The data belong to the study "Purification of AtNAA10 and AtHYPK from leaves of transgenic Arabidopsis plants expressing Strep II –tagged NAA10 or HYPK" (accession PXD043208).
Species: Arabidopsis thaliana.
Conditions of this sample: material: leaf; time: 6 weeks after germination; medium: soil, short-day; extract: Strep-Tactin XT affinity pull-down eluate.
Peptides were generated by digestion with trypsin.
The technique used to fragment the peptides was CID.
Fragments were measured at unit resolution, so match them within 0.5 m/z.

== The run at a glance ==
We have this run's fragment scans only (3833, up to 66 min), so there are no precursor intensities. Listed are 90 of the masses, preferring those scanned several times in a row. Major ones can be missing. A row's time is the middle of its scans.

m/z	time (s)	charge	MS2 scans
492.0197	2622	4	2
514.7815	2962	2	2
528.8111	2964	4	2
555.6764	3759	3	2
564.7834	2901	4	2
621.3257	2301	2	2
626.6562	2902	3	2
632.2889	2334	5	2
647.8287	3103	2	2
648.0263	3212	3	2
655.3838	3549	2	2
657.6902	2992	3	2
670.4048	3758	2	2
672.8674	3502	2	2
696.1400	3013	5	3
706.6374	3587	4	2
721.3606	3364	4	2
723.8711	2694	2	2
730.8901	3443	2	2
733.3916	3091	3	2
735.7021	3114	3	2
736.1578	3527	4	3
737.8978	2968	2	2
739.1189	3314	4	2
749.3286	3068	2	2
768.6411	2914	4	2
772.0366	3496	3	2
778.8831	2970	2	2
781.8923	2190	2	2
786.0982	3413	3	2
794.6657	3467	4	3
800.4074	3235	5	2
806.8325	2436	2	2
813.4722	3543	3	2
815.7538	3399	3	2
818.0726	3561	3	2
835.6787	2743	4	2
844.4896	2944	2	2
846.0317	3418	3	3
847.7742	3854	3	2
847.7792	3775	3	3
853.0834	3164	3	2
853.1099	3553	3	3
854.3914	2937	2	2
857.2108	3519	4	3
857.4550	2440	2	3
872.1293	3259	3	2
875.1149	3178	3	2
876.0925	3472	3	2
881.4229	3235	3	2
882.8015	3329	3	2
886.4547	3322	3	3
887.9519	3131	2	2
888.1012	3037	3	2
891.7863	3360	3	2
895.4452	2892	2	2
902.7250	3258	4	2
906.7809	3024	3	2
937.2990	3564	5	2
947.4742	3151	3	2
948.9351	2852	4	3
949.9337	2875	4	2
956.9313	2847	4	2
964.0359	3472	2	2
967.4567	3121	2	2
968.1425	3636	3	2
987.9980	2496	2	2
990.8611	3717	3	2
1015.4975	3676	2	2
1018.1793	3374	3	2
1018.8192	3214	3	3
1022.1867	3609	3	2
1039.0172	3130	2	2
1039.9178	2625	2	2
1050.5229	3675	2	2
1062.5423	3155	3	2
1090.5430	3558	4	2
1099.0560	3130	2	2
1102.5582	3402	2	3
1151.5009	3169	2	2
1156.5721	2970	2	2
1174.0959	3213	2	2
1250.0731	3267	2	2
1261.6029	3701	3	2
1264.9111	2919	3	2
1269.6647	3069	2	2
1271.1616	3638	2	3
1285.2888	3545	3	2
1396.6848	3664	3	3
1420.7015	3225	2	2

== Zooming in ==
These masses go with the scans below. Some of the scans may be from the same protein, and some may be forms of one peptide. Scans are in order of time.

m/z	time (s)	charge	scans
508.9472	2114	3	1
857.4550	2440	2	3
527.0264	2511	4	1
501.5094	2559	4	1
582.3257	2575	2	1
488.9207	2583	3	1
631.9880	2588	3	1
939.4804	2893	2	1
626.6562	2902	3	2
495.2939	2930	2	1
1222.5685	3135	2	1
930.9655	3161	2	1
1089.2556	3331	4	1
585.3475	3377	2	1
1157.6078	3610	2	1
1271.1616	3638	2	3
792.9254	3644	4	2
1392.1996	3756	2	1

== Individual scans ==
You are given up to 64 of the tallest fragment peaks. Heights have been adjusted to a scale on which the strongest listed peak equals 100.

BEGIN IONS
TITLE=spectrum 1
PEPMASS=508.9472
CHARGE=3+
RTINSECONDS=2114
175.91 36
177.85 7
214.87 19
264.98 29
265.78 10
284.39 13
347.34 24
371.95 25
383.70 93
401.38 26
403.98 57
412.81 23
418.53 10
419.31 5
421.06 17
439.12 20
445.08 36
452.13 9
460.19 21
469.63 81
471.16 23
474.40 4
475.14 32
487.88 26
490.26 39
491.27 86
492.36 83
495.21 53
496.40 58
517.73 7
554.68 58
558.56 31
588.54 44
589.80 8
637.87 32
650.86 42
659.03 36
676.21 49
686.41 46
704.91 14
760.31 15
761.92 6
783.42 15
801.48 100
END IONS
Putative IDs:
- TLREHKGDAVAATR: 99%
Source protein: Nascent polypeptide-associated complex subunit alpha-like UBA domain-containing protein (At3g06610, A0A384KCV4)
What each peak is:
y3: 347.34
y6: 588.54
y8: 760.31
y9++: 445.08
b8++: 469.63
b10++: 554.68
b11++: 589.80
b13++: 676.21
b8-H2O++: 460.19

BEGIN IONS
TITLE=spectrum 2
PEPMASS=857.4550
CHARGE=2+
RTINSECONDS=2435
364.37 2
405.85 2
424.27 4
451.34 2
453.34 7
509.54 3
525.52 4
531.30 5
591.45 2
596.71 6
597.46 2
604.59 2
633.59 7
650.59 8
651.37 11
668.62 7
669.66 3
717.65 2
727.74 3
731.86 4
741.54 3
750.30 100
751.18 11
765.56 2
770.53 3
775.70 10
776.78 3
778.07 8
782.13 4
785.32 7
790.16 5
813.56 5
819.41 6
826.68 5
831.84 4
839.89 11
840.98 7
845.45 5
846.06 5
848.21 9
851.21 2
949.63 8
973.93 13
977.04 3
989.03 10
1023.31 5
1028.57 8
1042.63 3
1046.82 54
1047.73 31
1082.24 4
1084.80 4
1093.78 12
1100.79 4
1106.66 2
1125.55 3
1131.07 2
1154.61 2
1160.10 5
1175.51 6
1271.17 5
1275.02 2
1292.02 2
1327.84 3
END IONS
Putative IDs:
- SQPQNLPPQQAHQLK: 99%
Source protein: PB1 domain-containing protein (AN1_LOCUS7164, A0A654EQW2)
What each peak is:
y4: 525.52
y5: 596.71
y8: 949.63
y9: 1046.82
y13++: 750.30
b6: 668.62
b7: 765.56
b4-NH3: 424.27
b6-H2O: 650.59
b6-NH3: 651.37
b10-H2O: 1100.79
b14-H2O++: 775.70
b6 isotope: 669.66
y9 isotope: 1047.73

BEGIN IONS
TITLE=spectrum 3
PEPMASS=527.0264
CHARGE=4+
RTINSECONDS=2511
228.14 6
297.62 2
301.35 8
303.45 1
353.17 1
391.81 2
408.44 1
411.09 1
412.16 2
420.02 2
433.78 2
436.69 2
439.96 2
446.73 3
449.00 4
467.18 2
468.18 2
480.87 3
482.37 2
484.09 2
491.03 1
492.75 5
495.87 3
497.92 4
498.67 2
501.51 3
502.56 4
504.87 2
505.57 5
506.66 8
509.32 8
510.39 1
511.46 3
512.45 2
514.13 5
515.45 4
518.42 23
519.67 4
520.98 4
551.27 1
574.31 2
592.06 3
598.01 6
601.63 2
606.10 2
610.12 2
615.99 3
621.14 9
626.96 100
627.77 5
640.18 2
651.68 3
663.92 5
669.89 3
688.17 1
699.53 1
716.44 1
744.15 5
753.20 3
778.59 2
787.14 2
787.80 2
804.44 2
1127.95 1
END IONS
Putative IDs:
- VQSAM[Oxidation]ASIAASREADLNAKR: 95%
Source protein: Nascent polypeptide-associated complex subunit alpha-like UBA domain-containing protein (At3g06610, A0A384KCV4)
What each peak is:
y5++: 301.35
y11++: 615.99
y18+++: 626.96
b2: 228.14
y18-NH3+++ or y18-H2O+++: 621.14

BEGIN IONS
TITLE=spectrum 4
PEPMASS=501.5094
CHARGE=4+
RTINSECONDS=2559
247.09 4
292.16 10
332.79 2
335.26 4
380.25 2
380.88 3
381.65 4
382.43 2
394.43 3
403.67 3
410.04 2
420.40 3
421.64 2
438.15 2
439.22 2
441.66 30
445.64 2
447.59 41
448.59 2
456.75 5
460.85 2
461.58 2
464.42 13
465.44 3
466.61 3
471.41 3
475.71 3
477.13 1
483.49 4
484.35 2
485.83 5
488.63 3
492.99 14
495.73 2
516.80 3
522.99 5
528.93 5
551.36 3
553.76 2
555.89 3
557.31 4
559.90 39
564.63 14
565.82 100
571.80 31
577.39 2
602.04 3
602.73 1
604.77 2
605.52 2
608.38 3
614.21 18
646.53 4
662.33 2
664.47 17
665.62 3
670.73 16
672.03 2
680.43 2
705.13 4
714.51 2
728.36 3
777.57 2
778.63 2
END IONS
Putative IDs:
- YKQEDIVLRGHSIEC[Carbamidomethyl]R: 99%
Source protein: Biotin carboxylase, chloroplastic (CAC2, O04983)
What each peak is:
y2: 335.26
y3: 464.42
b2: 292.16
b3: 420.40
b10++: 602.04
y11+++ or b11+++: 447.59
y9++ or b9-H2O++: 564.63
y10++ or y15+++: 614.21
y5 or b5: 664.47
y11++ or b11++: 670.73
y3 isotope: 465.44

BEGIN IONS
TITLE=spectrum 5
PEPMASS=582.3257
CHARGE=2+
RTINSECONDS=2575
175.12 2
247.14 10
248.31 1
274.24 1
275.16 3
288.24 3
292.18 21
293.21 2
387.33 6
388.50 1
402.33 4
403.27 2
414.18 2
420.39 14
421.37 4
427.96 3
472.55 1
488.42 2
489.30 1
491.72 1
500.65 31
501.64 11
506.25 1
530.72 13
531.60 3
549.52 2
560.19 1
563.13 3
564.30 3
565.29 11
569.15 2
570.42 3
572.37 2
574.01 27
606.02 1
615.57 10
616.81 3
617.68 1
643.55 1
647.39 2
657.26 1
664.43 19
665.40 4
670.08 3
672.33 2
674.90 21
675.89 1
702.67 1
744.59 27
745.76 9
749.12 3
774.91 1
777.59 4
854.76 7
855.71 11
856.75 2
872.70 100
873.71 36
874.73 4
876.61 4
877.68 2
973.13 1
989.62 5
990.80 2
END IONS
Putative IDs:
- YKQEDIVLR: 99%
Source protein: Biotin carboxylase, chloroplastic (CAC2, O04983)
What each peak is:
y1: 175.12
y2: 288.24
y3: 387.33
y4: 500.65
y5: 615.57
y6: 744.59
y7: 872.70
b2: 292.18
b3: 420.39
b4: 549.52
b5: 664.43
b6: 777.59
b7: 876.61
b8: 989.62
y7-H2O: 854.76
y7-NH3: 855.71
b3-H2O: 402.33
b5-NH3: 647.39
y3 isotope: 388.50
b3 isotope: 421.37
y4 isotope: 501.64
b5 isotope: 665.40
y6 isotope: 745.76
y7-NH3 isotope: 856.75
y7 isotope: 873.71
b7 isotope: 877.68
b8 isotope: 990.80

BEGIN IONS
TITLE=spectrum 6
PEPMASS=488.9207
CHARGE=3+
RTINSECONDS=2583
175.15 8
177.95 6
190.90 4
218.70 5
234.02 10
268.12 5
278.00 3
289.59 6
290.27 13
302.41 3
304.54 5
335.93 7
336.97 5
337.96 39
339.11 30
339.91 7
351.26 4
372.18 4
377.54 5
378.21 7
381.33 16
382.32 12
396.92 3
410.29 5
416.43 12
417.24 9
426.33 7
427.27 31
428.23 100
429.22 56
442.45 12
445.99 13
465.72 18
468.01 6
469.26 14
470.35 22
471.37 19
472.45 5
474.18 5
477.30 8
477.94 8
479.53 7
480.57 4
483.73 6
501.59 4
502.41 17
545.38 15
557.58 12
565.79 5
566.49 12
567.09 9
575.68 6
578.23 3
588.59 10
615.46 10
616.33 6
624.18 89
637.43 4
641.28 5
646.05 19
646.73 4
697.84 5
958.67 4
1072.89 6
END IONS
Putative IDs:
- AFDKLTDRVEDR: 99%
Source protein: Nascent polypeptide-associated complex subunit alpha-like UBA domain-containing protein (At3g06610, A0A384KCV4)
What each peak is:
y1: 175.15
y2: 290.27
y5++: 337.96
y7++: 445.99
y8++: 502.41
y9++: 566.49
y10++: 624.18
y10+++: 416.43
b8++: 474.18
b10++: 588.59
b11++: 646.05

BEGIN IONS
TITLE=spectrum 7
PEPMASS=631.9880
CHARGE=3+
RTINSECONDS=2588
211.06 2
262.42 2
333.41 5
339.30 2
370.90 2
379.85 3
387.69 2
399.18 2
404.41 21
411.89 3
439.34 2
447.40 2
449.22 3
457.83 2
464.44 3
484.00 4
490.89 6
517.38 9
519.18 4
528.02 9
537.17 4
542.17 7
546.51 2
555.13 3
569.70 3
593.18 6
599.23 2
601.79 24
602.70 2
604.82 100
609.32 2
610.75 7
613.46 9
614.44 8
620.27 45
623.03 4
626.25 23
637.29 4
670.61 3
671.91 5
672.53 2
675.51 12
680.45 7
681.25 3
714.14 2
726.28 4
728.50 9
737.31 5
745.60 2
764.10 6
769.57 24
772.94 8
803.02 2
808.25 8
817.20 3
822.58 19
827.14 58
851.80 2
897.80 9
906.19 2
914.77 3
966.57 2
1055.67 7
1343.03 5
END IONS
Putative IDs:
- QLDSSRVQSAM[Oxidation]ASIAASR: 99%
Source protein: Nascent polypeptide-associated complex subunit alpha-like UBA domain-containing protein (At3g06610, A0A384KCV4)
What each peak is:
y2: 262.42
y3: 333.41
y4: 404.41
y5: 517.38
y7: 675.51
y8: 822.58
y8++: 411.89
y9++: 447.40
y10++: 490.89
y11++: 555.13
y14++: 726.28
y16++: 827.14
b8: 914.77
b10++: 537.17
b16++: 817.20
b3-H2O: 339.30
b10-H2O++: 528.02
y15++ or b7-NH3: 769.57
prec-H2O+++: 626.25

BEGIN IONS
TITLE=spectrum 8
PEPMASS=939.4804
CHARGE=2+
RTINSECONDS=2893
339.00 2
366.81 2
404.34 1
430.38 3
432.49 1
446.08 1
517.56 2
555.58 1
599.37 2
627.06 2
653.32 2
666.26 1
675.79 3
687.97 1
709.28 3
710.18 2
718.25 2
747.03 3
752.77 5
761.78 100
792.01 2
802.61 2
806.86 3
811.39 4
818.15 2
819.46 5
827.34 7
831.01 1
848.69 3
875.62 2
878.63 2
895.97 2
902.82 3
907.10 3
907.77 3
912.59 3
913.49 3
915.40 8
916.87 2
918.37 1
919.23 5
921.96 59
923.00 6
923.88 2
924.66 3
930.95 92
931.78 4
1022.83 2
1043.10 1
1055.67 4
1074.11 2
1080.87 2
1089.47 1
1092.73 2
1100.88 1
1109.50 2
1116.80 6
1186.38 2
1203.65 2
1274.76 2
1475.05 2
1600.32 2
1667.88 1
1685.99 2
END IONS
Putative IDs:
- QLDSSRVQSAMASIAASR: 99%
Source protein: Nascent polypeptide-associated complex subunit alpha-like UBA domain-containing protein (At3g06610, A0A384KCV4)
What each peak is:
y11: 1092.73
y15++: 761.78
y17++: 875.62
b12: 1274.76
y9-H2O++: 430.38
b10-NH3: 1055.67
prec-H2O++: 930.95

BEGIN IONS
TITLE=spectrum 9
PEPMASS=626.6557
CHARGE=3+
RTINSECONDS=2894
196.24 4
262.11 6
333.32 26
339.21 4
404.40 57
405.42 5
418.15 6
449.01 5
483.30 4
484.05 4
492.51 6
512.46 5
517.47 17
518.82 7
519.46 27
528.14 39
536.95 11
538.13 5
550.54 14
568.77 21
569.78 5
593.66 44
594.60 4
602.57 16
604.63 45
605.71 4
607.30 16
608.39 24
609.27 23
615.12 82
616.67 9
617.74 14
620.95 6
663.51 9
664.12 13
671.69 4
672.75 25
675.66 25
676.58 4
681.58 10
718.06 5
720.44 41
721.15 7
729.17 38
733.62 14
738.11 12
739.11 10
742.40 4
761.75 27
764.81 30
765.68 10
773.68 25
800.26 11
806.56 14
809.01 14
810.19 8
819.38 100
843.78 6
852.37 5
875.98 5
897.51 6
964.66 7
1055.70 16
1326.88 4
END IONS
Compared with scan 7, this peptide measures about 16.00 Da lighter. The peaks in common include that scan's b10++, y3, y4, y5 and y7. Shifted by that mass, divided by the ion's charge: that scan's b16++ to 809.01, y8 to 806.56, y14++ to 718.06, y16++ to 819.38.
Putative IDs:
- QLDSSRVQSAMASIAASR: 99%
Source protein: Nascent polypeptide-associated complex subunit alpha-like UBA domain-containing protein (At3g06610, A0A384KCV4)
What each peak is:
y3: 333.32
y4: 404.40
y5: 517.47
y6: 604.63
y7: 675.66
y8: 806.56
y10: 964.66
y14++: 718.06
y15++: 761.75
y16++: 819.38
b10++: 536.95
b11++: 602.57
b13++: 681.58
b14++: 738.11
b15++: 773.68
b16++: 809.01
b8-NH3: 897.51
b9-H2O++: 492.51
b10-H2O++: 528.14
b11-H2O++: 593.66
b13-H2O++: 672.75
b14-H2O++: 729.17
b15-H2O++: 764.81
b16-H2O++: 800.26
prec-H2O+++: 620.95
y4 isotope: 405.42
y6 isotope: 605.71
y7 isotope: 676.58

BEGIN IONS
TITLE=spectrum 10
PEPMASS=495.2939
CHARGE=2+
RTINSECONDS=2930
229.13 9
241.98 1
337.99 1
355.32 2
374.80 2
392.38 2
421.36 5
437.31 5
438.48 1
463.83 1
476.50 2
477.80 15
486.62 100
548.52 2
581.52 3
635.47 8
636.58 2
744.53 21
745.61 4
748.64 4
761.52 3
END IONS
Putative IDs:
- QLLSRYPL: 99%
Source protein: Nascent polypeptide-associated complex subunit alpha-like UBA domain-containing protein (At3g06610, A0A384KCV4)
What each peak is:
y2: 229.13
y3: 392.38
y5: 635.47
y6: 748.64
b6: 761.52
b5-NH3: 581.52
b6-NH3: 744.53
prec-H2O++: 486.62
y5 isotope: 636.58
b6-NH3 isotope: 745.61

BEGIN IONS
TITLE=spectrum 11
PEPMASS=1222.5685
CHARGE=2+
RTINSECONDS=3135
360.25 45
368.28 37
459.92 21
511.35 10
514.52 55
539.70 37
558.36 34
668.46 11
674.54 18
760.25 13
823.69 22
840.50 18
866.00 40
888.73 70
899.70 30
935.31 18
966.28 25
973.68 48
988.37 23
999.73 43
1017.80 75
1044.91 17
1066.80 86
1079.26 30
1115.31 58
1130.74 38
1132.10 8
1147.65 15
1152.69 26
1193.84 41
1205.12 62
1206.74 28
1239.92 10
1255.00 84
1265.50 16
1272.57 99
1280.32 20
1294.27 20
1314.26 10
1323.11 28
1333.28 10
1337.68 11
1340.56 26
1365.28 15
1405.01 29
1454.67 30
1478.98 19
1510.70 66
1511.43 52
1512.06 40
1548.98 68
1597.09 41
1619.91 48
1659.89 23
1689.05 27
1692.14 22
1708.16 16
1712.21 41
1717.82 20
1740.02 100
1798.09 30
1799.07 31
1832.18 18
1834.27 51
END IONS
Putative IDs:
- SEAAAAFGNDGC[Carbamidomethyl]YLEKFVQNPR: 90%
Source protein: Biotin carboxylase, chloroplastic (CAC2, O04983)
What each peak is:
y4: 514.52
y7: 888.73
y8: 1017.80
y9: 1130.74
y12: 1510.70
y14: 1740.02
y19++: 1079.26
b17: 1832.18
b18++: 966.28
y3-H2O: 368.28
b11-H2O: 973.68

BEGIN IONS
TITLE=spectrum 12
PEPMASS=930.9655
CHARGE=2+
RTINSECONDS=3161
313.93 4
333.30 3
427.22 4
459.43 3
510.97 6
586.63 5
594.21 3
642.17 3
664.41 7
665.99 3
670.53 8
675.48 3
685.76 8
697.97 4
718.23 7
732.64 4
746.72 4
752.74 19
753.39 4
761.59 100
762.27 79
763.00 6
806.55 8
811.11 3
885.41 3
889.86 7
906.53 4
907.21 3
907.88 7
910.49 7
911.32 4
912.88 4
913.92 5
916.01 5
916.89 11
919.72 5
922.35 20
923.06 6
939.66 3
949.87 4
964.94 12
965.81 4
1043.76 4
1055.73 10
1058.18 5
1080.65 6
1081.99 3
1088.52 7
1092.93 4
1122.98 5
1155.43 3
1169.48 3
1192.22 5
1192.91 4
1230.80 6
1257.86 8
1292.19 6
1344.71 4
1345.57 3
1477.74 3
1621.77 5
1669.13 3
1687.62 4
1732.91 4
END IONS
Relative to scan 9, the neutral mass is about 17.03 Da lighter. The peaks in common include scan 9's y3, y7, y8, y10, y14++ and y15++.
Putative IDs:
- [Gln->pyro-Glu]-QLDSSRVQSAMASIAASR: 99%
Source protein: Nascent polypeptide-associated complex subunit alpha-like UBA domain-containing protein (At3g06610, A0A384KCV4)
What each peak is:
y3: 333.30
y7: 675.48
y8: 806.55
y10: 964.94
y11: 1092.93
y14++: 718.23
y15++: 761.59
b4: 427.22
b6: 670.53
b10: 1055.73
b12: 1257.86
b13: 1344.71
y6-H2O: 586.63
b17-H2O: 1669.13
y15-H2O++ or b7-NH3: 752.74
prec-H2O++: 922.35
y10 isotope: 965.81
b13 isotope: 1345.57

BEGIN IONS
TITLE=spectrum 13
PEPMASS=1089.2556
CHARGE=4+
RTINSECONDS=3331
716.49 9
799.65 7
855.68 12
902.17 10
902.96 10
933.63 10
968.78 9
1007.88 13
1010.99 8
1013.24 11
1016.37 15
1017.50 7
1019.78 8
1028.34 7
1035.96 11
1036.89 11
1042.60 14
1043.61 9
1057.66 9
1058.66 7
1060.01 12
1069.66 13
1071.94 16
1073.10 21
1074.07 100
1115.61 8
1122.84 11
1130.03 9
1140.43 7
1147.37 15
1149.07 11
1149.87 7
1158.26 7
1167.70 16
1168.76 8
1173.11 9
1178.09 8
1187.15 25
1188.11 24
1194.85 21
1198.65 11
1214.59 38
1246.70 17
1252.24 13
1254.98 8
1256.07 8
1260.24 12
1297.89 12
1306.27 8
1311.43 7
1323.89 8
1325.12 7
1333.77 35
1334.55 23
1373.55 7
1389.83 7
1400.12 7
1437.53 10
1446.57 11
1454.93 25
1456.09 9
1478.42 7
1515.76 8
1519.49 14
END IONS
Putative IDs:
- GC[Carbamidomethyl]TM[Oxidation]LHPGYGFLSENALFVEM[Oxidation]C[Carbamidomethyl]RDHGINFIGPNPDSIR: 85%
Source protein: Biotin carboxylase, chloroplastic (CAC2, O04983)
What each peak is:
y10: 1115.61
y19++: 1122.84
b13: 1437.53
b25++: 1478.42

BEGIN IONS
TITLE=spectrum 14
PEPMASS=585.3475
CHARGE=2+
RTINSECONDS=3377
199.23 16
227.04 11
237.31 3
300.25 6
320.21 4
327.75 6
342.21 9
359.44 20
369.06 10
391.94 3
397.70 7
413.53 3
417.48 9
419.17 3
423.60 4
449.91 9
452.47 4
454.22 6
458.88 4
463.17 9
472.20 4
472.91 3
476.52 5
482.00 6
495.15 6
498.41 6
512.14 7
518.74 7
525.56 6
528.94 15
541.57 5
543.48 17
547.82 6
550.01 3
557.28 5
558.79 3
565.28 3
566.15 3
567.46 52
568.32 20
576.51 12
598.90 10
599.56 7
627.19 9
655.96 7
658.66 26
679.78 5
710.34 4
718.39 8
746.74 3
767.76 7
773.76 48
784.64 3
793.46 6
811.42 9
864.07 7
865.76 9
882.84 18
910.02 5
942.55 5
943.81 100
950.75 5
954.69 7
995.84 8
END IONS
Putative IDs:
- LLGLDDALALR: 99%
Source protein: PB1 domain-containing protein (AN1_LOCUS7164, A0A654EQW2)
What each peak is:
y3: 359.44
y5: 543.48
y6: 658.66
y7: 773.76
y9: 943.81
y10++: 528.94
b8: 811.42
b9: 882.84
b10: 995.84
a2: 199.23
a6: 599.56
prec-H2O++: 576.51

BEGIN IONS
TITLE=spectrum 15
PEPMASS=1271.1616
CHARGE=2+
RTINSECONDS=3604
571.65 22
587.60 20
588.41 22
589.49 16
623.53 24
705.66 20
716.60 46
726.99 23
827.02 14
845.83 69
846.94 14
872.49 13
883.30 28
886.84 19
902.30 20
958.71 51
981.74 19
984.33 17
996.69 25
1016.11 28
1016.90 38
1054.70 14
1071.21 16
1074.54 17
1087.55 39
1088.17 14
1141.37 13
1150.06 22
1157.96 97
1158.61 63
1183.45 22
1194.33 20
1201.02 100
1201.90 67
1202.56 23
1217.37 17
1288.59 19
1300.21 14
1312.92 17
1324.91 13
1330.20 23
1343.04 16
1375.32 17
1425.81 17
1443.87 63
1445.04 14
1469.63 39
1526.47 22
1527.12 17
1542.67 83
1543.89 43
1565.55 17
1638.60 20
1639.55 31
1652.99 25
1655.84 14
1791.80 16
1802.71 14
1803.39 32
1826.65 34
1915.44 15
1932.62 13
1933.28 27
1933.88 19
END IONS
Putative IDs:
- INPADVEFIVNELEIEKNVAER: 99%
Source protein: Nascent polypeptide-associated complex subunit alpha-like UBA domain-containing protein (At3g06610, A0A384KCV4)
What each peak is:
y5: 588.41
y6: 716.60
y7: 845.83
y8: 958.71
y9: 1087.55
y10: 1201.02
y12: 1443.87
y13: 1542.67
y14: 1655.84
y15: 1803.39
y15++: 902.30
y20++: 1157.96
b8: 886.84
y11-NH3: 1312.92
y12-H2O: 1425.81
b9-H2O: 981.74
b12-NH3: 1324.91
y7 isotope: 846.94
y10 isotope: 1201.90
y12 isotope: 1445.04

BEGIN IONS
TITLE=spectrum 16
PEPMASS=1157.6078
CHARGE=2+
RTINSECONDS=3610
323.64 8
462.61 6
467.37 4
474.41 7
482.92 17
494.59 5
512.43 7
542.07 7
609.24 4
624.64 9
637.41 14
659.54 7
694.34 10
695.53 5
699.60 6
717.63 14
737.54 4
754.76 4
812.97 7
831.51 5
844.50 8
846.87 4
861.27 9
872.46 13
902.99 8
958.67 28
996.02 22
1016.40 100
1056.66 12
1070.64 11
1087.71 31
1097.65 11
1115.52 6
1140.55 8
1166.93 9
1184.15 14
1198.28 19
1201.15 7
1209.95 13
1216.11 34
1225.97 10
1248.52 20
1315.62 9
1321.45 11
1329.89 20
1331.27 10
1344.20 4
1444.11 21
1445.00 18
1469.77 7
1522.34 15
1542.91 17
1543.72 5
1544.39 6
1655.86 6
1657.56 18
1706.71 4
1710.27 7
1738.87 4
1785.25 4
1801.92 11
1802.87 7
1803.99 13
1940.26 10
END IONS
Against scan 15, this peptide measures about 227.11 Da lighter. Shared peaks include that scan's y8, y9, y13 and y14. Moved by the same mass: scan 15's b8 to 659.54 (b6 here).
Putative IDs:
- PADVEFIVNELEIEKNVAER: 99%
Source protein: Nascent polypeptide-associated complex subunit alpha-like UBA domain-containing protein (At3g06610, A0A384KCV4)
What each peak is:
y4: 474.41
y8: 958.67
y9: 1087.71
y11: 1329.89
y13: 1542.91
y14: 1655.86
y17++: 1016.40
b5: 512.43
b6: 659.54
b13: 1469.77
b17: 1940.26
y6-NH3: 699.60
b10-NH3: 1097.65
y9-NH3 or b19++: 1070.64
y13 isotope: 1543.72

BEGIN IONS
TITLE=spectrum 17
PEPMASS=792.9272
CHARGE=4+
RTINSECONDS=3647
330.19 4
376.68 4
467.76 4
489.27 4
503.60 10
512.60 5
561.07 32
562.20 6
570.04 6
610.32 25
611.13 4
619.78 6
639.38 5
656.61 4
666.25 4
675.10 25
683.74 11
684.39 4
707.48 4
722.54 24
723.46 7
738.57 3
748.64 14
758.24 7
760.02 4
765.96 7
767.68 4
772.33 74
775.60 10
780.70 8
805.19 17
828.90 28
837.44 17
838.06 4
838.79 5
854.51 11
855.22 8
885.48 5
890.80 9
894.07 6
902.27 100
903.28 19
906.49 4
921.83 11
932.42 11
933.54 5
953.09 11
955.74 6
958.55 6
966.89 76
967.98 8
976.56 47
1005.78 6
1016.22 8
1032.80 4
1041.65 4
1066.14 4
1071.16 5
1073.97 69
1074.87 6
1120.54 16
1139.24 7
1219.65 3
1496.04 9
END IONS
Putative IDs:
- ELASVKINPADVEFIVNELEIEKNVAER: 99%
Source protein: Nascent polypeptide-associated complex subunit alpha-like UBA domain-containing protein (At3g06610, A0A384KCV4)
What each peak is:
y8: 958.55
y12++: 722.54
y14++: 828.90
y15++: 902.27
y16++: 966.89
y17++: 1016.22
y18++: 1073.97
y20+++: 772.33
y23+++: 890.80
b13++: 683.74
b19++: 1041.65
b25+++: 932.42
b6-H2O: 610.32
b8-H2O: 837.44
b11-H2O: 1120.54
b12-H2O: 1219.65
b13-H2O++: 675.10
b14-H2O++: 748.64
b15-H2O++: 805.19
b16-H2O++: 854.51
b6-H2O isotope: 611.13

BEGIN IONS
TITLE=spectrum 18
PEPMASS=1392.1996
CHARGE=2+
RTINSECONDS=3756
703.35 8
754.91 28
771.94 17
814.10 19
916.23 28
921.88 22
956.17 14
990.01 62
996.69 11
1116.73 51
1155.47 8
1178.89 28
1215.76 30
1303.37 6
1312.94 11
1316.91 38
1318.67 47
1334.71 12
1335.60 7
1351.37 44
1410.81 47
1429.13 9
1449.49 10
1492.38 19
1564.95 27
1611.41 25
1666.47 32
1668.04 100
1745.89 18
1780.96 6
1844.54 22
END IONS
Putative IDs:
- AM[Oxidation]GDAAVAAAASIGYIGVGTVEFLLDER: 90%
Source protein: Biotin carboxylase, chloroplastic (CAC2, O04983)
What each peak is:
y7: 921.88
y10: 1178.89
y12: 1334.71
y15: 1668.04
y16: 1780.96
b8: 703.35
b13: 1116.73
y12-H2O: 1316.91
y19-H2O++: 996.69
b15-H2O: 1318.67
b20-H2O: 1745.89
y12 isotope: 1335.60

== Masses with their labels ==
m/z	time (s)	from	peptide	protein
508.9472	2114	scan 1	TLREHKGDAVAATR	Nascent polypeptide-associated complex subunit alpha-like UBA domain-containing protein (A0A384KCV4)
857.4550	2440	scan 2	SQPQNLPPQQAHQLK	PB1 domain-containing protein (A0A654EQW2)
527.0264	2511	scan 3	VQSAM[Oxidation]ASIAASREADLNAKR	Nascent polypeptide-associated complex subunit alpha-like UBA domain-containing protein (A0A384KCV4)
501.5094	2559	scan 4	YKQEDIVLRGHSIEC[Carbamidomethyl]R	CAC2
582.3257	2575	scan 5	YKQEDIVLR	CAC2
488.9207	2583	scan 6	AFDKLTDRVEDR	Nascent polypeptide-associated complex subunit alpha-like UBA domain-containing protein (A0A384KCV4)
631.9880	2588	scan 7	QLDSSRVQSAM[Oxidation]ASIAASR	Nascent polypeptide-associated complex subunit alpha-like UBA domain-containing protein (A0A384KCV4)
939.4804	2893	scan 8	QLDSSRVQSAMASIAASR	Nascent polypeptide-associated complex subunit alpha-like UBA domain-containing protein (A0A384KCV4)
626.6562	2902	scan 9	QLDSSRVQSAMASIAASR	Nascent polypeptide-associated complex subunit alpha-like UBA domain-containing protein (A0A384KCV4)
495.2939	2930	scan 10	QLLSRYPL	Nascent polypeptide-associated complex subunit alpha-like UBA domain-containing protein (A0A384KCV4)
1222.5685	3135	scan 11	SEAAAAFGNDGC[Carbamidomethyl]YLEKFVQNPR	CAC2
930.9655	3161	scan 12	[Gln->pyro-Glu]-QLDSSRVQSAMASIAASR	Nascent polypeptide-associated complex subunit alpha-like UBA domain-containing protein (A0A384KCV4)
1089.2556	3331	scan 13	GC[Carbamidomethyl]TM[Oxidation]LHPGYGFLSENALFVEM[Oxidation]C[Carbamidomethyl]RDHGINFIGPNPDSIR	CAC2
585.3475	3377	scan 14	LLGLDDALALR	PB1 domain-containing protein (A0A654EQW2)
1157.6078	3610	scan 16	PADVEFIVNELEIEKNVAER	Nascent polypeptide-associated complex subunit alpha-like UBA domain-containing protein (A0A384KCV4)
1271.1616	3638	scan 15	INPADVEFIVNELEIEKNVAER	Nascent polypeptide-associated complex subunit alpha-like UBA domain-containing protein (A0A384KCV4)
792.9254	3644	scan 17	ELASVKINPADVEFIVNELEIEKNVAER	Nascent polypeptide-associated complex subunit alpha-like UBA domain-containing protein (A0A384KCV4)
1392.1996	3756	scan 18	AM[Oxidation]GDAAVAAAASIGYIGVGTVEFLLDER	CAC2

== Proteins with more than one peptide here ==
- Scans 1, 3, 6, 7, 8, 9, 10, 12, 15, 16 and 17: 8 peptides of Nascent polypeptide-associated complex subunit alpha-like UBA domain-containing protein (At3g06610, A0A384KCV4). These scans cover residues 24-61 and 66-115 of its 115 residues.
- Scans 2 and 14: 2 peptides of PB1 domain-containing protein (AN1_LOCUS7164, A0A654EQW2). These scans cover residues 227-237 and 403-417 of its 720 residues.
- Scans 4, 5, 11, 13 and 18: 5 peptides of Biotin carboxylase, chloroplastic (CAC2, O04983). These scans cover residues 146-183, 258-279, 326-353 and 395-410 of its 537 residues.